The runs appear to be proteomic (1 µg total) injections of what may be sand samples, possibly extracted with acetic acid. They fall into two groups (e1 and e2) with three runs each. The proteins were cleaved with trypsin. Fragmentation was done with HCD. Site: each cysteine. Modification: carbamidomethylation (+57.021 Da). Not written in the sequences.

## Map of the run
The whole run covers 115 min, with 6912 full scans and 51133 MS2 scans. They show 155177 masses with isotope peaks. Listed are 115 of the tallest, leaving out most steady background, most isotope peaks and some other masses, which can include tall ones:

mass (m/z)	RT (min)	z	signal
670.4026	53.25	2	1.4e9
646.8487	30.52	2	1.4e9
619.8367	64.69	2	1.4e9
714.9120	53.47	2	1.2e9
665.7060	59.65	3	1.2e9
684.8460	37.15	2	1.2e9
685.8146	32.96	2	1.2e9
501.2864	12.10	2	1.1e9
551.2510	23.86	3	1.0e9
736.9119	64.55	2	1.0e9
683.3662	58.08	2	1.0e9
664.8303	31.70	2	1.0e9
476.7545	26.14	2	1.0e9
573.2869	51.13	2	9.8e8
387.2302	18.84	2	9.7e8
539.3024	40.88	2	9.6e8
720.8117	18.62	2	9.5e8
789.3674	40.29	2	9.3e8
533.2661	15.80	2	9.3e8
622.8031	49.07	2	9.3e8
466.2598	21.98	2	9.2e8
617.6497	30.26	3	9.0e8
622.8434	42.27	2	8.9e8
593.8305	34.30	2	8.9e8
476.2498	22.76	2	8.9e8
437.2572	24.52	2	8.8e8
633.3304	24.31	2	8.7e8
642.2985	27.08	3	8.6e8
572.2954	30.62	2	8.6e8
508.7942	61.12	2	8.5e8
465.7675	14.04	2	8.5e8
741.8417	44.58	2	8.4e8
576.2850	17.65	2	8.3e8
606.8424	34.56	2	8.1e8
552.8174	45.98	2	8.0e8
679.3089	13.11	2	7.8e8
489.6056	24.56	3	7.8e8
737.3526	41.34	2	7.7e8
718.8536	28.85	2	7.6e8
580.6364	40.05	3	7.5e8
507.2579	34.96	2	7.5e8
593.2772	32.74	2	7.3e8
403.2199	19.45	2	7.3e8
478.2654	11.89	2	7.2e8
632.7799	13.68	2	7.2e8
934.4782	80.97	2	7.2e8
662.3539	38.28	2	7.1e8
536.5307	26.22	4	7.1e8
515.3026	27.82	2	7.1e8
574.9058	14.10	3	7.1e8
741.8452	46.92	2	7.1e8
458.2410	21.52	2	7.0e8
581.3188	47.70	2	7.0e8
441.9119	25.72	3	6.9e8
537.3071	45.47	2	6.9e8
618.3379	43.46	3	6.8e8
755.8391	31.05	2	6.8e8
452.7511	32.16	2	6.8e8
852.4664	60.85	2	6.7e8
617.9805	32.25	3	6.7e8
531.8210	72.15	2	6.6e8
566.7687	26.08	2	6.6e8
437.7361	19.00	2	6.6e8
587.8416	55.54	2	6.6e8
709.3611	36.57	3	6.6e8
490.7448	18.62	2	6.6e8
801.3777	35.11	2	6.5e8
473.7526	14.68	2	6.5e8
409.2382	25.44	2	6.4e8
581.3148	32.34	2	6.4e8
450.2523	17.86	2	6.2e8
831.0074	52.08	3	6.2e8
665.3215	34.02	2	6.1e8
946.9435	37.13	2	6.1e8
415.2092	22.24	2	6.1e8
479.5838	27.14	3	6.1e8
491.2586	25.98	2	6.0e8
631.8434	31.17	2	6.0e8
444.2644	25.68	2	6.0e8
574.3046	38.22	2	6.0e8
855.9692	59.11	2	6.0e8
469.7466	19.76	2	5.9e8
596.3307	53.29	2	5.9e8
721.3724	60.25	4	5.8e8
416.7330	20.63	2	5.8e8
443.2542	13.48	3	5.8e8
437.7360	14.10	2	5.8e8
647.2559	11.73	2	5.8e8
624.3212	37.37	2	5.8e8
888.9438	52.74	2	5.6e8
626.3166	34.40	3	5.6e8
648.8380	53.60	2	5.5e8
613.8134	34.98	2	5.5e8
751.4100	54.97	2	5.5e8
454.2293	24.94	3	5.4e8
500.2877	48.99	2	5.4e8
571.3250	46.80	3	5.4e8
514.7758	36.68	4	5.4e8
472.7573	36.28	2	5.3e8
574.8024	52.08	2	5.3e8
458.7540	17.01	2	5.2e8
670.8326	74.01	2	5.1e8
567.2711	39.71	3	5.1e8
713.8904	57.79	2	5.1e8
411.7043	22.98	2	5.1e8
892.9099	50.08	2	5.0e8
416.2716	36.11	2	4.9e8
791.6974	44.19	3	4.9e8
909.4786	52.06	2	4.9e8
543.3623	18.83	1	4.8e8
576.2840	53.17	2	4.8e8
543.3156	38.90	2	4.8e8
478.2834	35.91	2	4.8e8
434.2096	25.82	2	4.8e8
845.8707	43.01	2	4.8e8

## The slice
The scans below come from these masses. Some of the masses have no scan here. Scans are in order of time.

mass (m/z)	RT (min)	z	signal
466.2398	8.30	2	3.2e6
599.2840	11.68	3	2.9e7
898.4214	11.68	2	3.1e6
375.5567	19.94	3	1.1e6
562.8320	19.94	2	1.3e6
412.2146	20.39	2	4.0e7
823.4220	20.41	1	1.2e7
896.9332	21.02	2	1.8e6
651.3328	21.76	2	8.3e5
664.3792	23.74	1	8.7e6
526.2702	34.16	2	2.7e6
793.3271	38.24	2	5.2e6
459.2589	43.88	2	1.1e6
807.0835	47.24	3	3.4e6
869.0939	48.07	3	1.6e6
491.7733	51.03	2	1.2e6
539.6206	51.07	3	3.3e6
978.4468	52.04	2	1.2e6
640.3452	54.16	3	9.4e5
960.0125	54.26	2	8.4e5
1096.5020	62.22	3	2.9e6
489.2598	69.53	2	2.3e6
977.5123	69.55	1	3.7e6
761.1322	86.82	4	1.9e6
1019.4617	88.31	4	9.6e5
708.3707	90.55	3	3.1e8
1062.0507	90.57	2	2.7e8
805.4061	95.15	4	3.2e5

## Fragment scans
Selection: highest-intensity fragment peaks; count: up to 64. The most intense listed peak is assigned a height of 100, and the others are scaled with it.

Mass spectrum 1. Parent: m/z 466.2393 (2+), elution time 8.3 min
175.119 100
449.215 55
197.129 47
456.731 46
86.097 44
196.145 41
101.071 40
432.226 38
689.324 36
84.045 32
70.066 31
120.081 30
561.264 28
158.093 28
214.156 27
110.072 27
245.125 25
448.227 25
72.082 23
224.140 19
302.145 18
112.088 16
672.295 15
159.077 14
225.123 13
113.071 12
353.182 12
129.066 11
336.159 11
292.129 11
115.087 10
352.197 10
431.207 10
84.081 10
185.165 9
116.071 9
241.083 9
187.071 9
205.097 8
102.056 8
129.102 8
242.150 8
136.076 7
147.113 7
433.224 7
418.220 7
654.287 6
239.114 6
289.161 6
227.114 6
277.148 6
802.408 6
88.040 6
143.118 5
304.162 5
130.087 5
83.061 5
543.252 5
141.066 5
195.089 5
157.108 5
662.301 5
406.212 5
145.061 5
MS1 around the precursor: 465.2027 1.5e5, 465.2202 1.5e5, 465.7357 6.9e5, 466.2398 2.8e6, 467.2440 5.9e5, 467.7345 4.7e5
First choice: QLQEGAER as its M+1 isotope (confident, 99%)
Interpreted peaks: y1 = 175.119 | precursor-H2O²⁺ = 456.731 | imm L/I = 86.097 | a1 = 101.071 | y4 = 432.226 | y6 = 689.324 | imm E-H2O = 84.045 | y5 = 561.264 | y1-NH3 = 158.093 | a2 = 214.156 | b2-H2O = 224.140 | imm R-NH3 = 112.088 | y6-NH3 = 672.295 | int EG-CO = 159.077 | b2-NH3 = 225.123 | b3-NH3 = 353.182 | int GA = 129.066 | y6-H2O²⁺ = 336.159 | b3-H2O = 352.197 | int EG = 187.071 | imm E = 102.056 | b2 = 242.150 | y7 = 802.408 | y2 = 304.162 | y5-H2O = 543.252 | y1-H2O = 157.108

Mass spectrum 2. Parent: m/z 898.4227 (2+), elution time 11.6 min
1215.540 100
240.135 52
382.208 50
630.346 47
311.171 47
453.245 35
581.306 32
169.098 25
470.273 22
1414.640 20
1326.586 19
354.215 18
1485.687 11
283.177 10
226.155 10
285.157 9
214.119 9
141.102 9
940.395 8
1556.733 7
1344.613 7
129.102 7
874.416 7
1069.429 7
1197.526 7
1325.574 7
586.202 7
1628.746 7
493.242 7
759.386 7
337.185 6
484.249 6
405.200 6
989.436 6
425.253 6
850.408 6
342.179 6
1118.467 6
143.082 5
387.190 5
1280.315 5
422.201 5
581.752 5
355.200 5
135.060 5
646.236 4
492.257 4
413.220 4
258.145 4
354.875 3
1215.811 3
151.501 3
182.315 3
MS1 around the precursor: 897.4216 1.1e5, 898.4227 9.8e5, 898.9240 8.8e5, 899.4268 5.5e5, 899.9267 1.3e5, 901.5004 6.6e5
First choice: PAAAAAQPEDDEPKEEK (confident, 99%)
Interpreted peaks: y10 = 1215.540 | b3 = 240.135 | b5 = 382.208 | y5 = 630.346 | b4 = 311.171 | b6 = 453.245 | b7 = 581.306 | b2 = 169.098 | y12 = 1414.640 | y11-NH3 = 1326.586 | a5 = 354.215 | y13 = 1485.687 | a4 = 283.177 | int PK = 226.155 | int AAAA = 285.157 | int AAA = 214.119 | a2 = 141.102 | y1-H2O = 129.102 | y7 = 874.416 | y10-H2O = 1197.526 | y11-H2O = 1325.574 | int PEDDE = 586.202 | y6 = 759.386 | int EPK-H2O = 337.185 | y3 = 405.200 | y8 = 989.436 | a6 = 425.253 | int AAAQ = 342.179 | int AA = 143.082 | y3-H2O = 387.190 | int EPK = 355.200 | y2-H2O = 258.145

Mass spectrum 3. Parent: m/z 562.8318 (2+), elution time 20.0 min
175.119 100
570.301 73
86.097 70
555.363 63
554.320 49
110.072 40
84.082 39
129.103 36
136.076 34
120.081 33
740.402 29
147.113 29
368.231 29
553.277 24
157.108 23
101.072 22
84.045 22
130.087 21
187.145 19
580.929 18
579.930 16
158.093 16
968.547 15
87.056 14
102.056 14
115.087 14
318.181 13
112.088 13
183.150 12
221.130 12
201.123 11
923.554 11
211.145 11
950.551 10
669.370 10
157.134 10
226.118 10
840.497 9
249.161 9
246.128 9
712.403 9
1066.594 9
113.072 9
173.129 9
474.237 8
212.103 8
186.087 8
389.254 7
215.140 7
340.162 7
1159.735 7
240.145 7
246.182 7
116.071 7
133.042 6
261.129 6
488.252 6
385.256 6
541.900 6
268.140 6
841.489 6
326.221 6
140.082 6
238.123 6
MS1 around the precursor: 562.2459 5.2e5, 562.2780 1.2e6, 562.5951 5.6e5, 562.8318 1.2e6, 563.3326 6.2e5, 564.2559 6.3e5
First choice: RQAVDVAPLR (confident, 99%)
Interpreted peaks: y1 = 175.119 | b5 = 570.301 | imm L/I = 86.097 | y5 = 555.363 | precursor-NH3²⁺ = 554.320 | b7 = 740.402 | y3-NH3 = 368.231 | b5-NH3 = 553.277 | y1-H2O = 157.108 | imm Q = 101.072 | imm Q-NH3 = 84.045 | y1-NH3 = 158.093 | y9 = 968.547 | imm R-NH3 = 112.088 | int PL-CO = 183.150 | int PL = 211.145 | b9 = 950.551 | b6 = 669.370 | y8 = 840.497 | y3 = 385.256 | b2-NH3 = 268.140

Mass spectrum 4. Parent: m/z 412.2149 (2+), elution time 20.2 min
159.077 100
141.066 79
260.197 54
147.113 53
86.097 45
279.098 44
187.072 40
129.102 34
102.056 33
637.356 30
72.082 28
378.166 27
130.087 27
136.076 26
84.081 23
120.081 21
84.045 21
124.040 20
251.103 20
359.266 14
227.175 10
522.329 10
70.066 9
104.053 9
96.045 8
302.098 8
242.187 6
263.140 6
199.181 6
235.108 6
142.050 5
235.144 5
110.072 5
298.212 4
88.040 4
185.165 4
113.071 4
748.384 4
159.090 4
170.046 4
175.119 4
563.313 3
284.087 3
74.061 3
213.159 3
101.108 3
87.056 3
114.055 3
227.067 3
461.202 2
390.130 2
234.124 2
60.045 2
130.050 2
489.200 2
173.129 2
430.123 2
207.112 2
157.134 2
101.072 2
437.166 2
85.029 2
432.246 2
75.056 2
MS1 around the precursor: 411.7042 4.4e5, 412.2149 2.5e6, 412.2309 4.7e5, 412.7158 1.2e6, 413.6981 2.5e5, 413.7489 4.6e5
First choice: GEDYVLK (confident, 99%)
Interpreted peaks: a2 = 159.077 | y2 = 260.197 | y1 = 147.113 | imm L/I = 86.097 | int DY = 279.098 | b2 = 187.072 | y1-H2O = 129.102 | imm E = 102.056 | y5 = 637.356 | imm V = 72.082 | int DYV = 378.166 | y1-NH3 = 130.087 | imm Y = 136.076 | imm K-NH3 = 84.081 | imm E-H2O = 84.045 | int DY-CO = 251.103 | y3 = 359.266 | y4 = 522.329 | b3 = 302.098 | y2-H2O = 242.187 | int YV = 263.140 | int YV-CO = 235.144 | imm D = 88.040 | int VL-CO = 185.165 | y6-H2O = 748.384 | b3-H2O = 284.087 | int VL = 213.159 | imm K = 101.108

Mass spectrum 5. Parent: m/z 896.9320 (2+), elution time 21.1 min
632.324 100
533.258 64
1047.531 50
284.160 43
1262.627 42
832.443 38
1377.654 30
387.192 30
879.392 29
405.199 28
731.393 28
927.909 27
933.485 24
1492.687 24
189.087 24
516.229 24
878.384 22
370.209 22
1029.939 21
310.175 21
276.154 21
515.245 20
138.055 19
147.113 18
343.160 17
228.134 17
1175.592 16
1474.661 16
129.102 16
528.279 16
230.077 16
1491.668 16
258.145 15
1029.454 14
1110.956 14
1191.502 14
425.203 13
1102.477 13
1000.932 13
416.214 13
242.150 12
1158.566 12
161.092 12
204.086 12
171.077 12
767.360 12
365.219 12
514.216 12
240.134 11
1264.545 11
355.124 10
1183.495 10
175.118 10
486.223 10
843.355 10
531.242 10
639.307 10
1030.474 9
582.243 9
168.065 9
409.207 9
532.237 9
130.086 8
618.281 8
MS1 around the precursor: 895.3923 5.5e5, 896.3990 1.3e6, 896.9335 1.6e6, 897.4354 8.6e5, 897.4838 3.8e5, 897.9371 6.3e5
First choice: STLNDSQNTTVVQEEK (confident, 99%)
Interpreted peaks: y5 = 632.324 | y4 = 533.258 | y9 = 1047.531 | b3-H2O = 284.160 | y11 = 1262.627 | y7 = 832.443 | y12 = 1377.654 | y3-H2O = 387.192 | y3 = 405.199 | y6 = 731.393 | y8 = 933.485 | b2 = 189.087 | y4-NH3 = 516.229 | y2 = 276.154 | y4-H2O = 515.245 | y1 = 147.113 | int LND = 343.160 | int LN = 228.134 | y10 = 1175.592 | y13-NH3 = 1474.661 | y1-H2O = 129.102 | int ND = 230.077 | y2-H2O = 258.145 | b4 = 416.214 | y10-NH3 = 1158.566 | a2 = 161.092 | b2-H2O = 171.077 | b5-NH3 = 514.216 | int VQEE = 486.223 | b8-NH3 = 843.355 | b5 = 531.242 | y1-NH3 = 130.086 | b6 = 618.281

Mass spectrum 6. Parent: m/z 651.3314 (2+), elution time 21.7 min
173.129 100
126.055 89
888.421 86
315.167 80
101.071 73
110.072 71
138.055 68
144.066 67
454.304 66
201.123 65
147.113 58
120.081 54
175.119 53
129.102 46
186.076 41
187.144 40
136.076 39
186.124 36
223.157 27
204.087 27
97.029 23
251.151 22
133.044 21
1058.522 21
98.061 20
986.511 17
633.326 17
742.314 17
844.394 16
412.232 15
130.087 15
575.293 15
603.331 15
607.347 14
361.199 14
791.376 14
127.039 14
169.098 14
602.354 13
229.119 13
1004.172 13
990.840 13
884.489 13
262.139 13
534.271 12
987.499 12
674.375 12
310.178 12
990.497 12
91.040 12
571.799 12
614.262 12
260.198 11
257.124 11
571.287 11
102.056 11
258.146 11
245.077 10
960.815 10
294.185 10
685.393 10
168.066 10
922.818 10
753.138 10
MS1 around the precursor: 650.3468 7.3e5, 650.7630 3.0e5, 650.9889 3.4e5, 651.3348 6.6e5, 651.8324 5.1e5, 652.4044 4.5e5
First choice: SINVPTDYHQK (confident, 99%)
Interpreted peaks: a2 = 173.129 | y7 = 888.421 | b3 = 315.167 | imm Q = 101.071 | imm H = 110.072 | b2 = 201.123 | y1 = 147.113 | y1-H2O = 129.102 | imm Y = 136.076 | int PTDYHQ = 742.314 | y3 = 412.232 | y1-NH3 = 130.087 | y4 = 575.293 | y6 = 791.376 | y8 = 987.499 | int PTDYH = 614.262 | y2-NH3 = 258.146

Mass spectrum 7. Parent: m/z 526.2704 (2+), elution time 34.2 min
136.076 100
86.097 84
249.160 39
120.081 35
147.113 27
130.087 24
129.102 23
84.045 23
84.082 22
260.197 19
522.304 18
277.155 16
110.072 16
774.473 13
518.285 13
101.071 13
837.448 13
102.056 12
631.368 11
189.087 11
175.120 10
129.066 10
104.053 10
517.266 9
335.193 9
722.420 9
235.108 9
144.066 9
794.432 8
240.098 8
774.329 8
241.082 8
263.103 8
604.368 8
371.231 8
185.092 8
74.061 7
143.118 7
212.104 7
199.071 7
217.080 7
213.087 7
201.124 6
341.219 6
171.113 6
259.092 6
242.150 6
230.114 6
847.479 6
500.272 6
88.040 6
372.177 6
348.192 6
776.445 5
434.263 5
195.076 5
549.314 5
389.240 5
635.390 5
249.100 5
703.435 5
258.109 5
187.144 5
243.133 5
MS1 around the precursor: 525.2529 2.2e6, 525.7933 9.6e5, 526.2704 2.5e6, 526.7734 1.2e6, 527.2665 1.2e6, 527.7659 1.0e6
First choice: QEYLEELK (confident, 99%)
Interpreted peaks: imm Y = 136.076 | imm L/I = 86.097 | y1 = 147.113 | y1-NH3 = 130.087 | y1-H2O = 129.102 | imm E-H2O = 84.045 | imm K-NH3 = 84.082 | y2 = 260.197 | y4 = 518.285 | a1 = 101.071 | imm E = 102.056 | y5 = 631.368 | precursor-H2O²⁺ = 517.266 | y6 = 794.432 | b2-H2O = 240.098 | b6-H2O = 774.329 | b2-NH3 = 241.082 | y3-H2O = 371.231 | int EE = 259.092 | a2 = 230.114 | y4-H2O = 500.272 | int LEE = 372.177 | y3 = 389.240 | b2 = 258.109 | int LE = 243.133
Probable co-eluting peptide: YLAVAVVTSK, charge 2, m/z 525.81; its peaks: b2 = 277.155 | y3 = 335.193 | b3 = 348.192 | y4 = 434.263 | y6 = 604.368 | y7 = 703.435 | y8 = 774.473

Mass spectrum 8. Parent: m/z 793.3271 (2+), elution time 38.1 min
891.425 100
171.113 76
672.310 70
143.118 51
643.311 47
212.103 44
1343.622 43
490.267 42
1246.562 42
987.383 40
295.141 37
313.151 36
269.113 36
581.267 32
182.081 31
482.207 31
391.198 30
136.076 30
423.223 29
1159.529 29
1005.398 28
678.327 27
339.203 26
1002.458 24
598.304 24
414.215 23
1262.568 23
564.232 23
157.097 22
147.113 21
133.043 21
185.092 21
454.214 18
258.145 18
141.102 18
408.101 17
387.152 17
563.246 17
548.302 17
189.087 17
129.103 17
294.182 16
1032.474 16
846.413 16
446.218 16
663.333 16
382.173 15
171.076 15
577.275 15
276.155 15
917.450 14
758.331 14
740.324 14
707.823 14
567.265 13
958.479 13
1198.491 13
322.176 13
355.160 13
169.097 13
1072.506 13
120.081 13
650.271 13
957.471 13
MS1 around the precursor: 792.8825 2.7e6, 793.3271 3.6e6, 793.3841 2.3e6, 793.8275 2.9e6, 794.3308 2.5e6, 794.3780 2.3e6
First choice: QPLCVCCSPNTSY (confident, 99%)
Interpreted peaks: b8-H2O = 987.383 | int PNT-H2O = 295.141 | int PNT = 313.151 | y2 = 269.113 | y1 = 182.081 | b4-NH3 = 482.207 | imm Y = 136.076 | b8 = 1005.398 | b3 = 339.203 | b5 = 598.304 | y5-NH3 = 564.232 | imm C(cam) = 133.043 | int CCS = 408.101 | y5-H2O = 563.246 | b6 = 758.331 | b6-H2O = 740.324 | b10-H2O = 1198.491 | b3-NH3 = 322.176
Probable co-eluting peptide: YLHYTPAADTEVQPMDTSNVK, charge 3, m/z 794.04; its peaks: y1 = 147.113 | b3 = 414.215 | y5 = 548.302 | b4 = 577.275 | y6 = 663.333 | b5 = 678.327 | b7 = 846.413 | y8 = 891.425 | b8 = 917.450 | b9 = 1032.474 | b11 = 1262.568

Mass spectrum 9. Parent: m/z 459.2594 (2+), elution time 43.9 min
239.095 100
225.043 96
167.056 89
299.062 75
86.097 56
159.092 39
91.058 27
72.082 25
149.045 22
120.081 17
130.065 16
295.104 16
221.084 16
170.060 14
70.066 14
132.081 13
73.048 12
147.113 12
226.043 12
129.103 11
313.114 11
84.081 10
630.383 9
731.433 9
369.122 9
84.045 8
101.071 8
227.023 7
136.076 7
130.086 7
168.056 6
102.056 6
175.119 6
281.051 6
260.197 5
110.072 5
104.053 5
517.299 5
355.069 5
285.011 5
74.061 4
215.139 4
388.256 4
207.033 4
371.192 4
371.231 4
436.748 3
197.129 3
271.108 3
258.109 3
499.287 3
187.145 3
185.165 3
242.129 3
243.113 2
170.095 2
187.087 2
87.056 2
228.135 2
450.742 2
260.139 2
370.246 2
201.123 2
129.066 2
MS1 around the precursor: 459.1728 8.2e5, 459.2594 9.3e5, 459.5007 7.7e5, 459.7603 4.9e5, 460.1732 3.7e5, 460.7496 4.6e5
First choice: WTLEQLK (likely, 80%) or WTIEQLK (unlikely, 20%)
Interpreted peaks (top candidate): imm L/I = 86.097 | imm W = 159.092 | y1 = 147.113 | y1-H2O = 129.103 | imm K-NH3 = 84.081 | y5 = 630.383 | y6 = 731.433 | imm E-H2O = 84.045 | imm Q = 101.071 | y1-NH3 = 130.086 | imm E = 102.056 | y2 = 260.197 | y4 = 517.299 | imm T = 74.061 | y3 = 388.256 | y3-NH3 = 371.231 | y4-H2O = 499.287 | precursor-NH3²⁺ = 450.742 | a2 = 260.139 | y3-H2O = 370.246

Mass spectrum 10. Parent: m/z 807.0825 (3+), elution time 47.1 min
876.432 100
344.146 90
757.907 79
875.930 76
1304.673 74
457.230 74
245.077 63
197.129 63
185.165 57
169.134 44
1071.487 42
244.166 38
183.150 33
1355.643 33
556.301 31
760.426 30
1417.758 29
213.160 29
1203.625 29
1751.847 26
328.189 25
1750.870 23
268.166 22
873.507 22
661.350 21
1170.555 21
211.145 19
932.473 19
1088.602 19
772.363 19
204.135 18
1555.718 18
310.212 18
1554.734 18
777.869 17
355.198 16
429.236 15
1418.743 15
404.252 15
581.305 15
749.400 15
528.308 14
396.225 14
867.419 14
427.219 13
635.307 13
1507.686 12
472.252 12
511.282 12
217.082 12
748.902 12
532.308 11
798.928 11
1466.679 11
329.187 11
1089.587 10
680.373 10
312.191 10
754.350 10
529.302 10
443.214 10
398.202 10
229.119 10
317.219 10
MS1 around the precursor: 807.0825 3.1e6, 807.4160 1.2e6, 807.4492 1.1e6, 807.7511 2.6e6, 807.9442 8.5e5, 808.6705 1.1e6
First choice: LVDEVIPVAQGQVGNQHFDEPK (confident, 99%)
Interpreted peaks: y16²⁺ isotope = 876.432 | int VDE = 344.146 | y16²⁺ = 875.930 | b4 = 457.230 | a2 = 185.165 | y9 = 1071.487 | y2 = 244.166 | y12 = 1355.643 | b5 = 556.301 | b2 = 213.160 | b3 = 328.189 | y16 = 1750.870 | int PVA = 268.166 | y10 = 1170.555 | y17²⁺ = 932.473 | y6 = 772.363 | y14 = 1554.734 | y14²⁺ = 777.869 | y3-H2O = 355.198 | a4 = 429.236 | int PVAQGQ = 581.305 | a5 = 528.308 | int PVAQ = 396.225 | y16-NH3²⁺ = 867.419 | y5 = 635.307 | y13-NH3 = 1466.679 | y6-H2O = 754.350 | int VDEV = 443.214
Probable co-eluting peptide: VPITDNTIVEQSLGK, charge 2, m/z 807.44; its peaks: b2 = 197.129 | y2 = 204.135 | b3 = 310.212 | y3 = 317.219 | y4 = 404.252 | y5 = 532.308 | y6 = 661.350 | y7 = 760.426 | y8 = 873.507 | y10 = 1088.602 | y11 = 1203.625 | y12 = 1304.673 | y13 = 1417.758

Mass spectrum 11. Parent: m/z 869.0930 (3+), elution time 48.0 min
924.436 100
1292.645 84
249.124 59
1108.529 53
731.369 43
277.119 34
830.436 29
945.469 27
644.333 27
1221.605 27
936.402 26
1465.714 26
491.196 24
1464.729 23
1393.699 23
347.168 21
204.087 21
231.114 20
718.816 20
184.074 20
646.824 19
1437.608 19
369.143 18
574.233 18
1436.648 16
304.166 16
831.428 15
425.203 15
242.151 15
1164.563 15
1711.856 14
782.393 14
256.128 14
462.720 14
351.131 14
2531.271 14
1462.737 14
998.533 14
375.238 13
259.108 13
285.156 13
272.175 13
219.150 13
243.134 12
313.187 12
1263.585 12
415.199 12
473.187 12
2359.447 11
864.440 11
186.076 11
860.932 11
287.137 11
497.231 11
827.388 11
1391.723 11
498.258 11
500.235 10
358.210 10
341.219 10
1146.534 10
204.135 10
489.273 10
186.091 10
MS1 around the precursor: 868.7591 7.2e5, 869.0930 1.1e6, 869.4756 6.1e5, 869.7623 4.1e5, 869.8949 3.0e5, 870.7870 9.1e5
First choice: no peptide assigned
Several fragments fit a peptide of similar m/z: LETTALYDVSPGDSIR, charge 2, m/z 868.94; its peaks: b2 = 243.134 | y3 = 375.238 | y6 = 644.333 | y7 = 731.369 | y8 = 830.436 | y9 = 945.469 | y10 = 1108.529 | y11 = 1221.605 | y12 = 1292.645 | y13 = 1393.699

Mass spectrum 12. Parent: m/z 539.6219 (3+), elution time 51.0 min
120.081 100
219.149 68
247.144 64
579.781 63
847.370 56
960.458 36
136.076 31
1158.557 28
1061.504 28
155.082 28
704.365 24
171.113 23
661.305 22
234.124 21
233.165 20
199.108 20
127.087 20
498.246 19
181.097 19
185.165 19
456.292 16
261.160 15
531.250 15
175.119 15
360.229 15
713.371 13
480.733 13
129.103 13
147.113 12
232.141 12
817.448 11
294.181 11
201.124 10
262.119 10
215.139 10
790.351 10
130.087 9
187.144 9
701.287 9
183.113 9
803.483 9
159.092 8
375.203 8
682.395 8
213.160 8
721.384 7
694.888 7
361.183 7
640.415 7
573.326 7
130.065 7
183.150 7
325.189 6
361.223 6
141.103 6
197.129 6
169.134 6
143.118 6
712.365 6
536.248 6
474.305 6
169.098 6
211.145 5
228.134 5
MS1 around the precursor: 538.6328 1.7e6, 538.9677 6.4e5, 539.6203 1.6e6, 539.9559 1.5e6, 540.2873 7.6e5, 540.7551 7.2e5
First choice: VFIVPTLGEYHEGR (confident, 99%)
Interpreted peaks: imm F = 120.081 | a2 = 219.149 | b2 = 247.144 | y10²⁺ = 579.781 | y7 = 847.370 | y8 = 960.458 | imm Y = 136.076 | y10 = 1158.557 | y9 = 1061.504 | int LG = 171.113 | y5 = 661.305 | int FI-CO = 233.165 | int PT = 199.108 | y4 = 498.246 | y3²⁺ = 181.097 | int IV-CO = 185.165 | int FI = 261.160 | y9²⁺ = 531.250 | y1 = 175.119 | b3 = 360.229 | y8²⁺ = 480.733 | y2 = 232.141 | int TL = 215.139 | y6 = 790.351 | int TL-CO = 187.144 | int IV = 213.160 | y3 = 361.183 | int VP = 197.129 | int VP-CO = 169.134 | int LG-CO = 143.118

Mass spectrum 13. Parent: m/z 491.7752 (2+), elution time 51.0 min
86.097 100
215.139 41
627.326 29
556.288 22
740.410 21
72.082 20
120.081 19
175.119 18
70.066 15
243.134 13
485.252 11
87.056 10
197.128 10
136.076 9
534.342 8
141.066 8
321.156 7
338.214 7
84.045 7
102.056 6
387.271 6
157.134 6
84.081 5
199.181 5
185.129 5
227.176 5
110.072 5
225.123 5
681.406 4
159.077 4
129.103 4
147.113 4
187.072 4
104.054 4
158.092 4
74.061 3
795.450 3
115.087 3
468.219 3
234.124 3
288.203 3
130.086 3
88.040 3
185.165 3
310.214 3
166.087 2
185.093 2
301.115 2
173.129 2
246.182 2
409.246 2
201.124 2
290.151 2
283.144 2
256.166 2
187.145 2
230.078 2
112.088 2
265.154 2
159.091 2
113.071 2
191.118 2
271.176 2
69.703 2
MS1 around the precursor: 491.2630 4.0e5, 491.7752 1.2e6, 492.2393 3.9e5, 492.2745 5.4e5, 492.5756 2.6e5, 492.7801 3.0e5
First choice: ELLAAFYR (confident, 98%)
Interpreted peaks: imm L/I = 86.097 | a2 = 215.139 | y5 = 627.326 | y4 = 556.288 | y6 = 740.410 | imm F = 120.081 | y1 = 175.119 | b2 = 243.134 | y3 = 485.252 | imm Y = 136.076 | y2-NH3 = 321.156 | imm E-H2O = 84.045 | a1 = 102.056 | int LA-CO = 157.134 | int LL-CO = 199.181 | int LA = 185.129 | int LL = 227.176 | b2-H2O = 225.123 | y1-NH3 = 158.092 | b4-H2O = 409.246 | int AAF = 290.151 | int LAA = 256.166 | imm R-NH3 = 112.088

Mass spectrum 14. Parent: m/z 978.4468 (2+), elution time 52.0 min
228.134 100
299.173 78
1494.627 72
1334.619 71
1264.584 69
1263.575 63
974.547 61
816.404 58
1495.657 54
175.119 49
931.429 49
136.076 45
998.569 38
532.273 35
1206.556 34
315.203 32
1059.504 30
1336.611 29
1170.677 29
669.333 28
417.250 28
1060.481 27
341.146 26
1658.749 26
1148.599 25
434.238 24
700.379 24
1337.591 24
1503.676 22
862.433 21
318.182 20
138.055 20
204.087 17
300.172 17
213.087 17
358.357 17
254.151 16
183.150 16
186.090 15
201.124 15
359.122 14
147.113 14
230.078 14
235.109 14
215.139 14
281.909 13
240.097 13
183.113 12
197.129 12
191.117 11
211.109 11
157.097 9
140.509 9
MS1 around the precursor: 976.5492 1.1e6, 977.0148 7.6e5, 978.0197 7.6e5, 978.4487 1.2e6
First choice: LNAYCAGFQDFHDLER (probable, 90%)
Interpreted peaks: b2 = 228.134 | b3 = 299.173 | y12 = 1494.627 | y11 = 1334.619 | y10 isotope = 1264.584 | y10 = 1263.575 | y6 = 816.404 | y1 = 175.119 | y7 = 931.429 | imm Y = 136.076 | y4 = 532.273 | y9 = 1206.556 | y8 = 1059.504 | y5 = 669.333 | y3 = 417.250 | int NA = 186.090 | int AY = 235.109 | b2-NH3 = 211.109

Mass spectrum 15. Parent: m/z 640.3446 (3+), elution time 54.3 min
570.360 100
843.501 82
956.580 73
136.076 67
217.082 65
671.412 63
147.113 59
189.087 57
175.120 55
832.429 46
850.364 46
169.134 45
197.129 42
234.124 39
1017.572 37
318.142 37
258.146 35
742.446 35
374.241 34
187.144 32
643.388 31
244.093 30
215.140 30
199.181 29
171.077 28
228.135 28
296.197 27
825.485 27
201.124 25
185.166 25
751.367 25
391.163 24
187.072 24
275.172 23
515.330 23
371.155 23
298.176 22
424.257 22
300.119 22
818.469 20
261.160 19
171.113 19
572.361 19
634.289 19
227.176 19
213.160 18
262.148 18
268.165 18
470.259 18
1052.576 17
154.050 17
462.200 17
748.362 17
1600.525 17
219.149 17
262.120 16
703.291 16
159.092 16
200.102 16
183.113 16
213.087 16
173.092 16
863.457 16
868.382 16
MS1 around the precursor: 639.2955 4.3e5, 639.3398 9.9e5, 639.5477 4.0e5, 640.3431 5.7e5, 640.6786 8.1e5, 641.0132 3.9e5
First choice: SETAADQFIITATPVVQK (confident, 99%)
Interpreted peaks: y5 = 570.360 | y8 = 843.501 | y9 = 956.580 | b2 = 217.082 | y6 = 671.412 | y1 = 147.113 | a2 = 189.087 | b8 = 850.364 | y2-NH3 = 258.146 | y7 = 742.446 | y3 = 374.241 | int PVV = 296.197 | y8-H2O = 825.485 | int DQF = 391.163 | y2 = 275.172 | b4-H2O = 371.155 | int TPV = 298.176 | int PVVQ = 424.257 | b3-H2O = 300.119 | int ADQF = 462.200 | b7 = 703.291

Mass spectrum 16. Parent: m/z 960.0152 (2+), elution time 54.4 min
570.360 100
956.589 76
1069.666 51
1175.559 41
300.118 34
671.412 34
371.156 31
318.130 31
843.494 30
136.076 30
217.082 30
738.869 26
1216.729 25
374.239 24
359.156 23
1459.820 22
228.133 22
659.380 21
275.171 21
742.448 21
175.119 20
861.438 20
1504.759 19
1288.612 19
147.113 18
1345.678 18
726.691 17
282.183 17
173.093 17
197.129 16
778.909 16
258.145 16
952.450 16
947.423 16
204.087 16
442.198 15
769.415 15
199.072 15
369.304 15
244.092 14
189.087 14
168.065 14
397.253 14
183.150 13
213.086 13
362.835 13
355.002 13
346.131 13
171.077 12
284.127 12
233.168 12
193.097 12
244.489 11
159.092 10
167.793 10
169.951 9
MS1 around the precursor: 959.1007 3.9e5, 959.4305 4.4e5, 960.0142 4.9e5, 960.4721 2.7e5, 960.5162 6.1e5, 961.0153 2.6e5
The same neutral mass as scan 15, at another charge and at about the same time. Recurring here: that scan's y1, y2, y3, y5, y6, y7, y8 and y9.
First choice: SETAADQFIITATPVVQK (confident, 99%)
Interpreted peaks: y5 = 570.360 | y9 = 956.589 | y10 = 1069.666 | b3-H2O = 300.118 | y6 = 671.412 | b4-H2O = 371.156 | b3 = 318.130 | y8 = 843.494 | b2 = 217.082 | y11 = 1216.729 | y3 = 374.239 | int TAAD = 359.156 | y13 = 1459.820 | int VQ = 228.133 | y2 = 275.171 | y7 = 742.448 | y1 = 147.113 | int TA = 173.093 | int PV = 197.129 | y2-NH3 = 258.145 | b5-H2O = 442.198 | b2-H2O = 199.072 | int DQ = 244.092 | a2 = 189.087

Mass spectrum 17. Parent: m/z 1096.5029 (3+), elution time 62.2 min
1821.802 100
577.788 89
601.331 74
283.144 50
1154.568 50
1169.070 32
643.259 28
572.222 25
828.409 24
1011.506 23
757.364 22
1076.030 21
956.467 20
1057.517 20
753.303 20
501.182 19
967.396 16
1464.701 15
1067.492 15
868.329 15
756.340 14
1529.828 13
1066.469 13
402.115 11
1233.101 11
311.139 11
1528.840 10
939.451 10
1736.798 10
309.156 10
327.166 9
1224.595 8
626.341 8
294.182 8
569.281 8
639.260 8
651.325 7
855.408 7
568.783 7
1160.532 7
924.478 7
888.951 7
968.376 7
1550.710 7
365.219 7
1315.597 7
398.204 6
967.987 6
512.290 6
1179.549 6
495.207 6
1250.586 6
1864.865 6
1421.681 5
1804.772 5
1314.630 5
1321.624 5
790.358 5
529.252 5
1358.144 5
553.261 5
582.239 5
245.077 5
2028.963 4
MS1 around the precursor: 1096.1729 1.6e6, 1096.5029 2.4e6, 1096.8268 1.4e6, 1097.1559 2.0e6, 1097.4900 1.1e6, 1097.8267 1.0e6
First choice: no reliable match

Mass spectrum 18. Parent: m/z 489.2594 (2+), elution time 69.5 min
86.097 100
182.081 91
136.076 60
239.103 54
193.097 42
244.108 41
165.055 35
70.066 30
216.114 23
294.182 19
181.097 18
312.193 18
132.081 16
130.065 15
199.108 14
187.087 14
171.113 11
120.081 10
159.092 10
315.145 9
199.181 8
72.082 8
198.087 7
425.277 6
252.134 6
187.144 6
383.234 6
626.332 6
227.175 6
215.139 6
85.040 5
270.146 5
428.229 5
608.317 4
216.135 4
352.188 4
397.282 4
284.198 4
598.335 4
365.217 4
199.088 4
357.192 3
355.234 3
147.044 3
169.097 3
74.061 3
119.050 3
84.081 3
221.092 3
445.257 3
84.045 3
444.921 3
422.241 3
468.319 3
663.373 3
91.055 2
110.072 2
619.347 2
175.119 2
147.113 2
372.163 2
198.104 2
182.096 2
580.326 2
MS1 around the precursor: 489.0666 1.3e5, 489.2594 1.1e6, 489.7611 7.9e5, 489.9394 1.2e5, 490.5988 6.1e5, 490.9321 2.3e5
First choice: GWAPTLLGY (probable, 95%)
Interpreted peaks: imm L/I = 86.097 | y1 = 182.081 | imm Y = 136.076 | y2 = 239.103 | b2 = 244.108 | imm P = 70.066 | a2 = 216.114 | int PTL-H2O = 294.182 | int PT-H2O = 181.097 | int PTL = 312.193 | int PT = 199.108 | int LG = 171.113 | imm W = 159.092 | b3 = 315.145 | int LL-CO = 199.181 | int PTLL = 425.277 | int APT-H2O = 252.134 | int TL-CO = 187.144 | b6 = 626.332 | int LL = 227.175 | int TL = 215.139 | int APT = 270.146 | b6-H2O = 608.317 | y3 = 352.188 | int LLG = 284.198 | a6 = 598.335 | int AP = 169.097 | imm T = 74.061 | y2-H2O = 221.092 | y6 = 663.373

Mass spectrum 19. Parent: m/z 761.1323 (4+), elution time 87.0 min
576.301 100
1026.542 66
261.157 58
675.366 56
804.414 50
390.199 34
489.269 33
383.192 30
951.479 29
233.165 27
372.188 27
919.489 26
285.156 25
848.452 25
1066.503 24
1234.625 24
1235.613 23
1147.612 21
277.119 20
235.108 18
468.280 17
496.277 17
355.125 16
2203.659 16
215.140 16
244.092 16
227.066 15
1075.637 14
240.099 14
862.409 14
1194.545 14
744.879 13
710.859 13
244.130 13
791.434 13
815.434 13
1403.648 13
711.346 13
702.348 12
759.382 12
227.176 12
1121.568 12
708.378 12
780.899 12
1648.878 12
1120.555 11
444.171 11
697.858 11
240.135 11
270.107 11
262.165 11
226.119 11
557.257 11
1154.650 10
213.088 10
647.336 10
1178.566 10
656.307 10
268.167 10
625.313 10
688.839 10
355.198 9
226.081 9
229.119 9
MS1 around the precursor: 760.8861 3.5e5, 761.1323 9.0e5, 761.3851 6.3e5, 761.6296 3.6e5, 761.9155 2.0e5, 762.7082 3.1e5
First choice: unknown
Several fragments fit a peptide of similar m/z: GNILNQHTLENWLLAEQDFEVSVENK, charge 4, m/z 760.88; its peaks: y2 = 261.157 | b3 = 285.156 | y3 = 390.199 | y4 = 489.269 | y5 = 576.301 | y6 = 675.366 | y7 = 804.414 | y8 = 951.479 | y9 = 1066.503 | b11 = 1234.625

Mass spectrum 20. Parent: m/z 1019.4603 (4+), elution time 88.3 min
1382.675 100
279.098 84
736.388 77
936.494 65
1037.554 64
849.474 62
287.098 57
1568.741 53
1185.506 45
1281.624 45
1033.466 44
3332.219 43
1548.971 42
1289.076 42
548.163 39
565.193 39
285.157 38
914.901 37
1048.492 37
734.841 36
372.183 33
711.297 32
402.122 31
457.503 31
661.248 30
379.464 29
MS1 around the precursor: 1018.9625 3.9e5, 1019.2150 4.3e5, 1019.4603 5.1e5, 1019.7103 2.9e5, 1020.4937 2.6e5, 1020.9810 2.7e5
First choice: YDGNDIENPAFMEHEVNHYIDSVTDETSLEEFLAK as its M+3 isotope (possible, 55%) or YDGNDIENPAFMEHEVN(+0.98)HYIDSVTDETSLEEFLAK as its M+2 isotope (unlikely, 20%) or YDGNDIEN(+0.98)PAFMEHEVNHYIDSVTDETSLEEFLAK as its M+2 isotope (unlikely, 15%)
Interpreted peaks (top candidate): y12 = 1382.675 | b2 = 279.098 | y6 = 736.388 | y8 = 936.494 | y9 = 1037.554 | y7 = 849.474 | int DGN = 287.098 | y11 = 1281.624 | b5-NH3 = 548.163 | b5 = 565.193 | b6-NH3 = 661.248

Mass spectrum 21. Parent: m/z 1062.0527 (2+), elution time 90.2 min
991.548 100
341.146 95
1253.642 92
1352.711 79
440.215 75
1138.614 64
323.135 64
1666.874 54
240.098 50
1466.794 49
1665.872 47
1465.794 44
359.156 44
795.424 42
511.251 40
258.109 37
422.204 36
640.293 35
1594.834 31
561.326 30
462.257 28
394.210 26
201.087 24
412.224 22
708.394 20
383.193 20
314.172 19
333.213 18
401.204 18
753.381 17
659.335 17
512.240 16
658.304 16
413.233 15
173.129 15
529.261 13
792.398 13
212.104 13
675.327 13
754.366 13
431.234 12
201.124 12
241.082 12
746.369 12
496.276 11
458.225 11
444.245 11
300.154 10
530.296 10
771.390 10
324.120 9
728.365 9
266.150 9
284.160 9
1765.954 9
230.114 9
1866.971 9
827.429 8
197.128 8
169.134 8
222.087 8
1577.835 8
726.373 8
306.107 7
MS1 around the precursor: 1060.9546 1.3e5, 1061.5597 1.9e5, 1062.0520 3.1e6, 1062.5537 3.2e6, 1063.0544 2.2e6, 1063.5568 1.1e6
First choice: EQTVAELVDFPVSFVESVK (confident, 99%)
Interpreted peaks: y9 = 991.548 | b3-H2O = 341.146 | y11 = 1253.642 | y12 = 1352.711 | b4-H2O = 440.215 | y10 = 1138.614 | y15 isotope = 1666.874 | b2-H2O = 240.098 | y13 isotope = 1466.794 | y15 = 1665.872 | y13 = 1465.794 | b3 = 359.156 | y7 = 795.424 | b5-H2O = 511.251 | b2 = 258.109 | b6-H2O = 640.293 | y14 = 1594.834 | y5 = 561.326 | y4 = 462.257 | int AE = 201.087 | y6 = 708.394 | int AEL = 314.172 | y3 = 333.213 | int TVAE = 401.204 | b7-H2O = 753.381 | int PVSFVE = 659.335 | b5-NH3 = 512.240 | b6 = 658.304 | int TV-CO = 173.129 | b5 = 529.261 | b7-NH3 = 754.366 | int TV = 201.124 | b2-NH3 = 241.082 | y9²⁺ = 496.276 | b4 = 458.225 | y4-H2O = 444.245 | int VAE = 300.154 | int PVSFV = 530.296 | b7 = 771.390 | int PVS-H2O = 266.150 | int PVS = 284.160 | a2 = 230.114 | int PV = 197.128 | int PV-CO = 169.134

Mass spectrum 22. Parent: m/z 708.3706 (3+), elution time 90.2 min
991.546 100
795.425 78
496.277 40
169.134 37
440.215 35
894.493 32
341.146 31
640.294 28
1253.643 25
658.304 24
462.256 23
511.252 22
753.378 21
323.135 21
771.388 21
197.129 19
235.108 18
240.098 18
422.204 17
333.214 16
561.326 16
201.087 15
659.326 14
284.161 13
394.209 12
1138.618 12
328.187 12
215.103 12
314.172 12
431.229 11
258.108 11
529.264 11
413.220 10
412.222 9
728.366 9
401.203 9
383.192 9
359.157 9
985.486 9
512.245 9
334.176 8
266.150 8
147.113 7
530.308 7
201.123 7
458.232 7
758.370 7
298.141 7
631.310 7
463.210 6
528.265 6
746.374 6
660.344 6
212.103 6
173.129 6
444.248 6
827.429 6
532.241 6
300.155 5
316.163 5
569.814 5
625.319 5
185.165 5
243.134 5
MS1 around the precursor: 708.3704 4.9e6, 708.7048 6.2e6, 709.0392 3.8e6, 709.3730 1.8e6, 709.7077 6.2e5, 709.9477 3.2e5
The same neutral mass as scan 21, in a different charge state and at about the same time. Shared peaks include scan 21's y3, y4, y5, y7, y9, y9²⁺, y10 and y11.
First choice: EQTVAELVDFPVSFVESVK (confident, 99%)
Interpreted peaks: y9 = 991.546 | y7 = 795.425 | y9²⁺ = 496.277 | int PV-CO = 169.134 | b4-H2O = 440.215 | y8 = 894.493 | b3-H2O = 341.146 | b6-H2O = 640.294 | y11 = 1253.643 | b6 = 658.304 | y4 = 462.256 | b5-H2O = 511.252 | b7-H2O = 753.378 | b7 = 771.388 | int PV = 197.129 | int SF = 235.108 | b2-H2O = 240.098 | y3 = 333.214 | y5 = 561.326 | int AE = 201.087 | int PVS = 284.161 | y10 = 1138.618 | int LVD = 328.187 | int VD = 215.103 | int AEL = 314.172 | int FPVS = 431.229 | b2 = 258.108 | b5 = 529.264 | int TVAE = 401.203 | b3 = 359.157 | b9 = 985.486 | int VSF = 334.176 | int PVS-H2O = 266.150 | y1 = 147.113 | int TV = 201.123 | int TV-CO = 173.129 | y4-H2O = 444.248 | int VAE = 300.155 | int VSF-H2O = 316.163 | y10²⁺ = 569.814 | int EL = 243.134

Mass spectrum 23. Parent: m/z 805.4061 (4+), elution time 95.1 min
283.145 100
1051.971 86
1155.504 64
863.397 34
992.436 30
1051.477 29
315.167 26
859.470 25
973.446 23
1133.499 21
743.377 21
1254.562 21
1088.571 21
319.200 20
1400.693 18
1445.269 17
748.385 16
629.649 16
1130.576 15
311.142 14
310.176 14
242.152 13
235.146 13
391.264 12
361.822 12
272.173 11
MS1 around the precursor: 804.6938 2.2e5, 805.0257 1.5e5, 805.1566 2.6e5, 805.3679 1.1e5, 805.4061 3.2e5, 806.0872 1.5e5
First choice: VSQIQAEIIAHGPVEAAFTVYEDFYQYK as its M+2 isotope (possible, 60%) or none of these (possible, 40%)
Interpreted peaks: y8 = 1155.504 | y6 = 863.397 | y7 = 992.436 | b3 = 315.167 | y9 = 1254.562 | y2 = 310.176

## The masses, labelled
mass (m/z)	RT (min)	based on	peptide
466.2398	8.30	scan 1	QLQEGAER as its M+1 isotope
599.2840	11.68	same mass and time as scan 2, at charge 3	PAAAAAQPEDDEPKEEK
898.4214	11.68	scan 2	PAAAAAQPEDDEPKEEK
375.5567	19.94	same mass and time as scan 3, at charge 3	RQAVDVAPLR
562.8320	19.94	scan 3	RQAVDVAPLR
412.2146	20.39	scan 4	GEDYVLK
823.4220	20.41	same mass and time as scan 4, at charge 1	GEDYVLK
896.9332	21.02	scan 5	STLNDSQNTTVVQEEK
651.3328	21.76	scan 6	SINVPTDYHQK
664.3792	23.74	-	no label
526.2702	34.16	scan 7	QEYLEELK
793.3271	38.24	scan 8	QPLCVCCSPNTSY
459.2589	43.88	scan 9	WTLEQLK (I or L uncertain)
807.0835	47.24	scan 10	LVDEVIPVAQGQVGNQHFDEPK
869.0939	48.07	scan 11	no label
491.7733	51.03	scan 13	ELLAAFYR
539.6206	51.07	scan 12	VFIVPTLGEYHEGR
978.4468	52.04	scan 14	LNAYCAGFQDFHDLER
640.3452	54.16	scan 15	SETAADQFIITATPVVQK
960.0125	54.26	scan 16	SETAADQFIITATPVVQK
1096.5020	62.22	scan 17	no label
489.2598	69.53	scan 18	GWAPTLLGY
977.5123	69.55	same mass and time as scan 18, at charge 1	GWAPTLLGY
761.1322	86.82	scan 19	no label
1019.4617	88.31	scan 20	YDGNDIENPAFMEHEVNHYIDSVTDETSLEEFLAK as its M+3 isotope (uncertain)
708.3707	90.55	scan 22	EQTVAELVDFPVSFVESVK
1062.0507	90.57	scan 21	EQTVAELVDFPVSFVESVK
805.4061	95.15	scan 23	VSQIQAEIIAHGPVEAAFTVYEDFYQYK as its M+2 isotope (uncertain)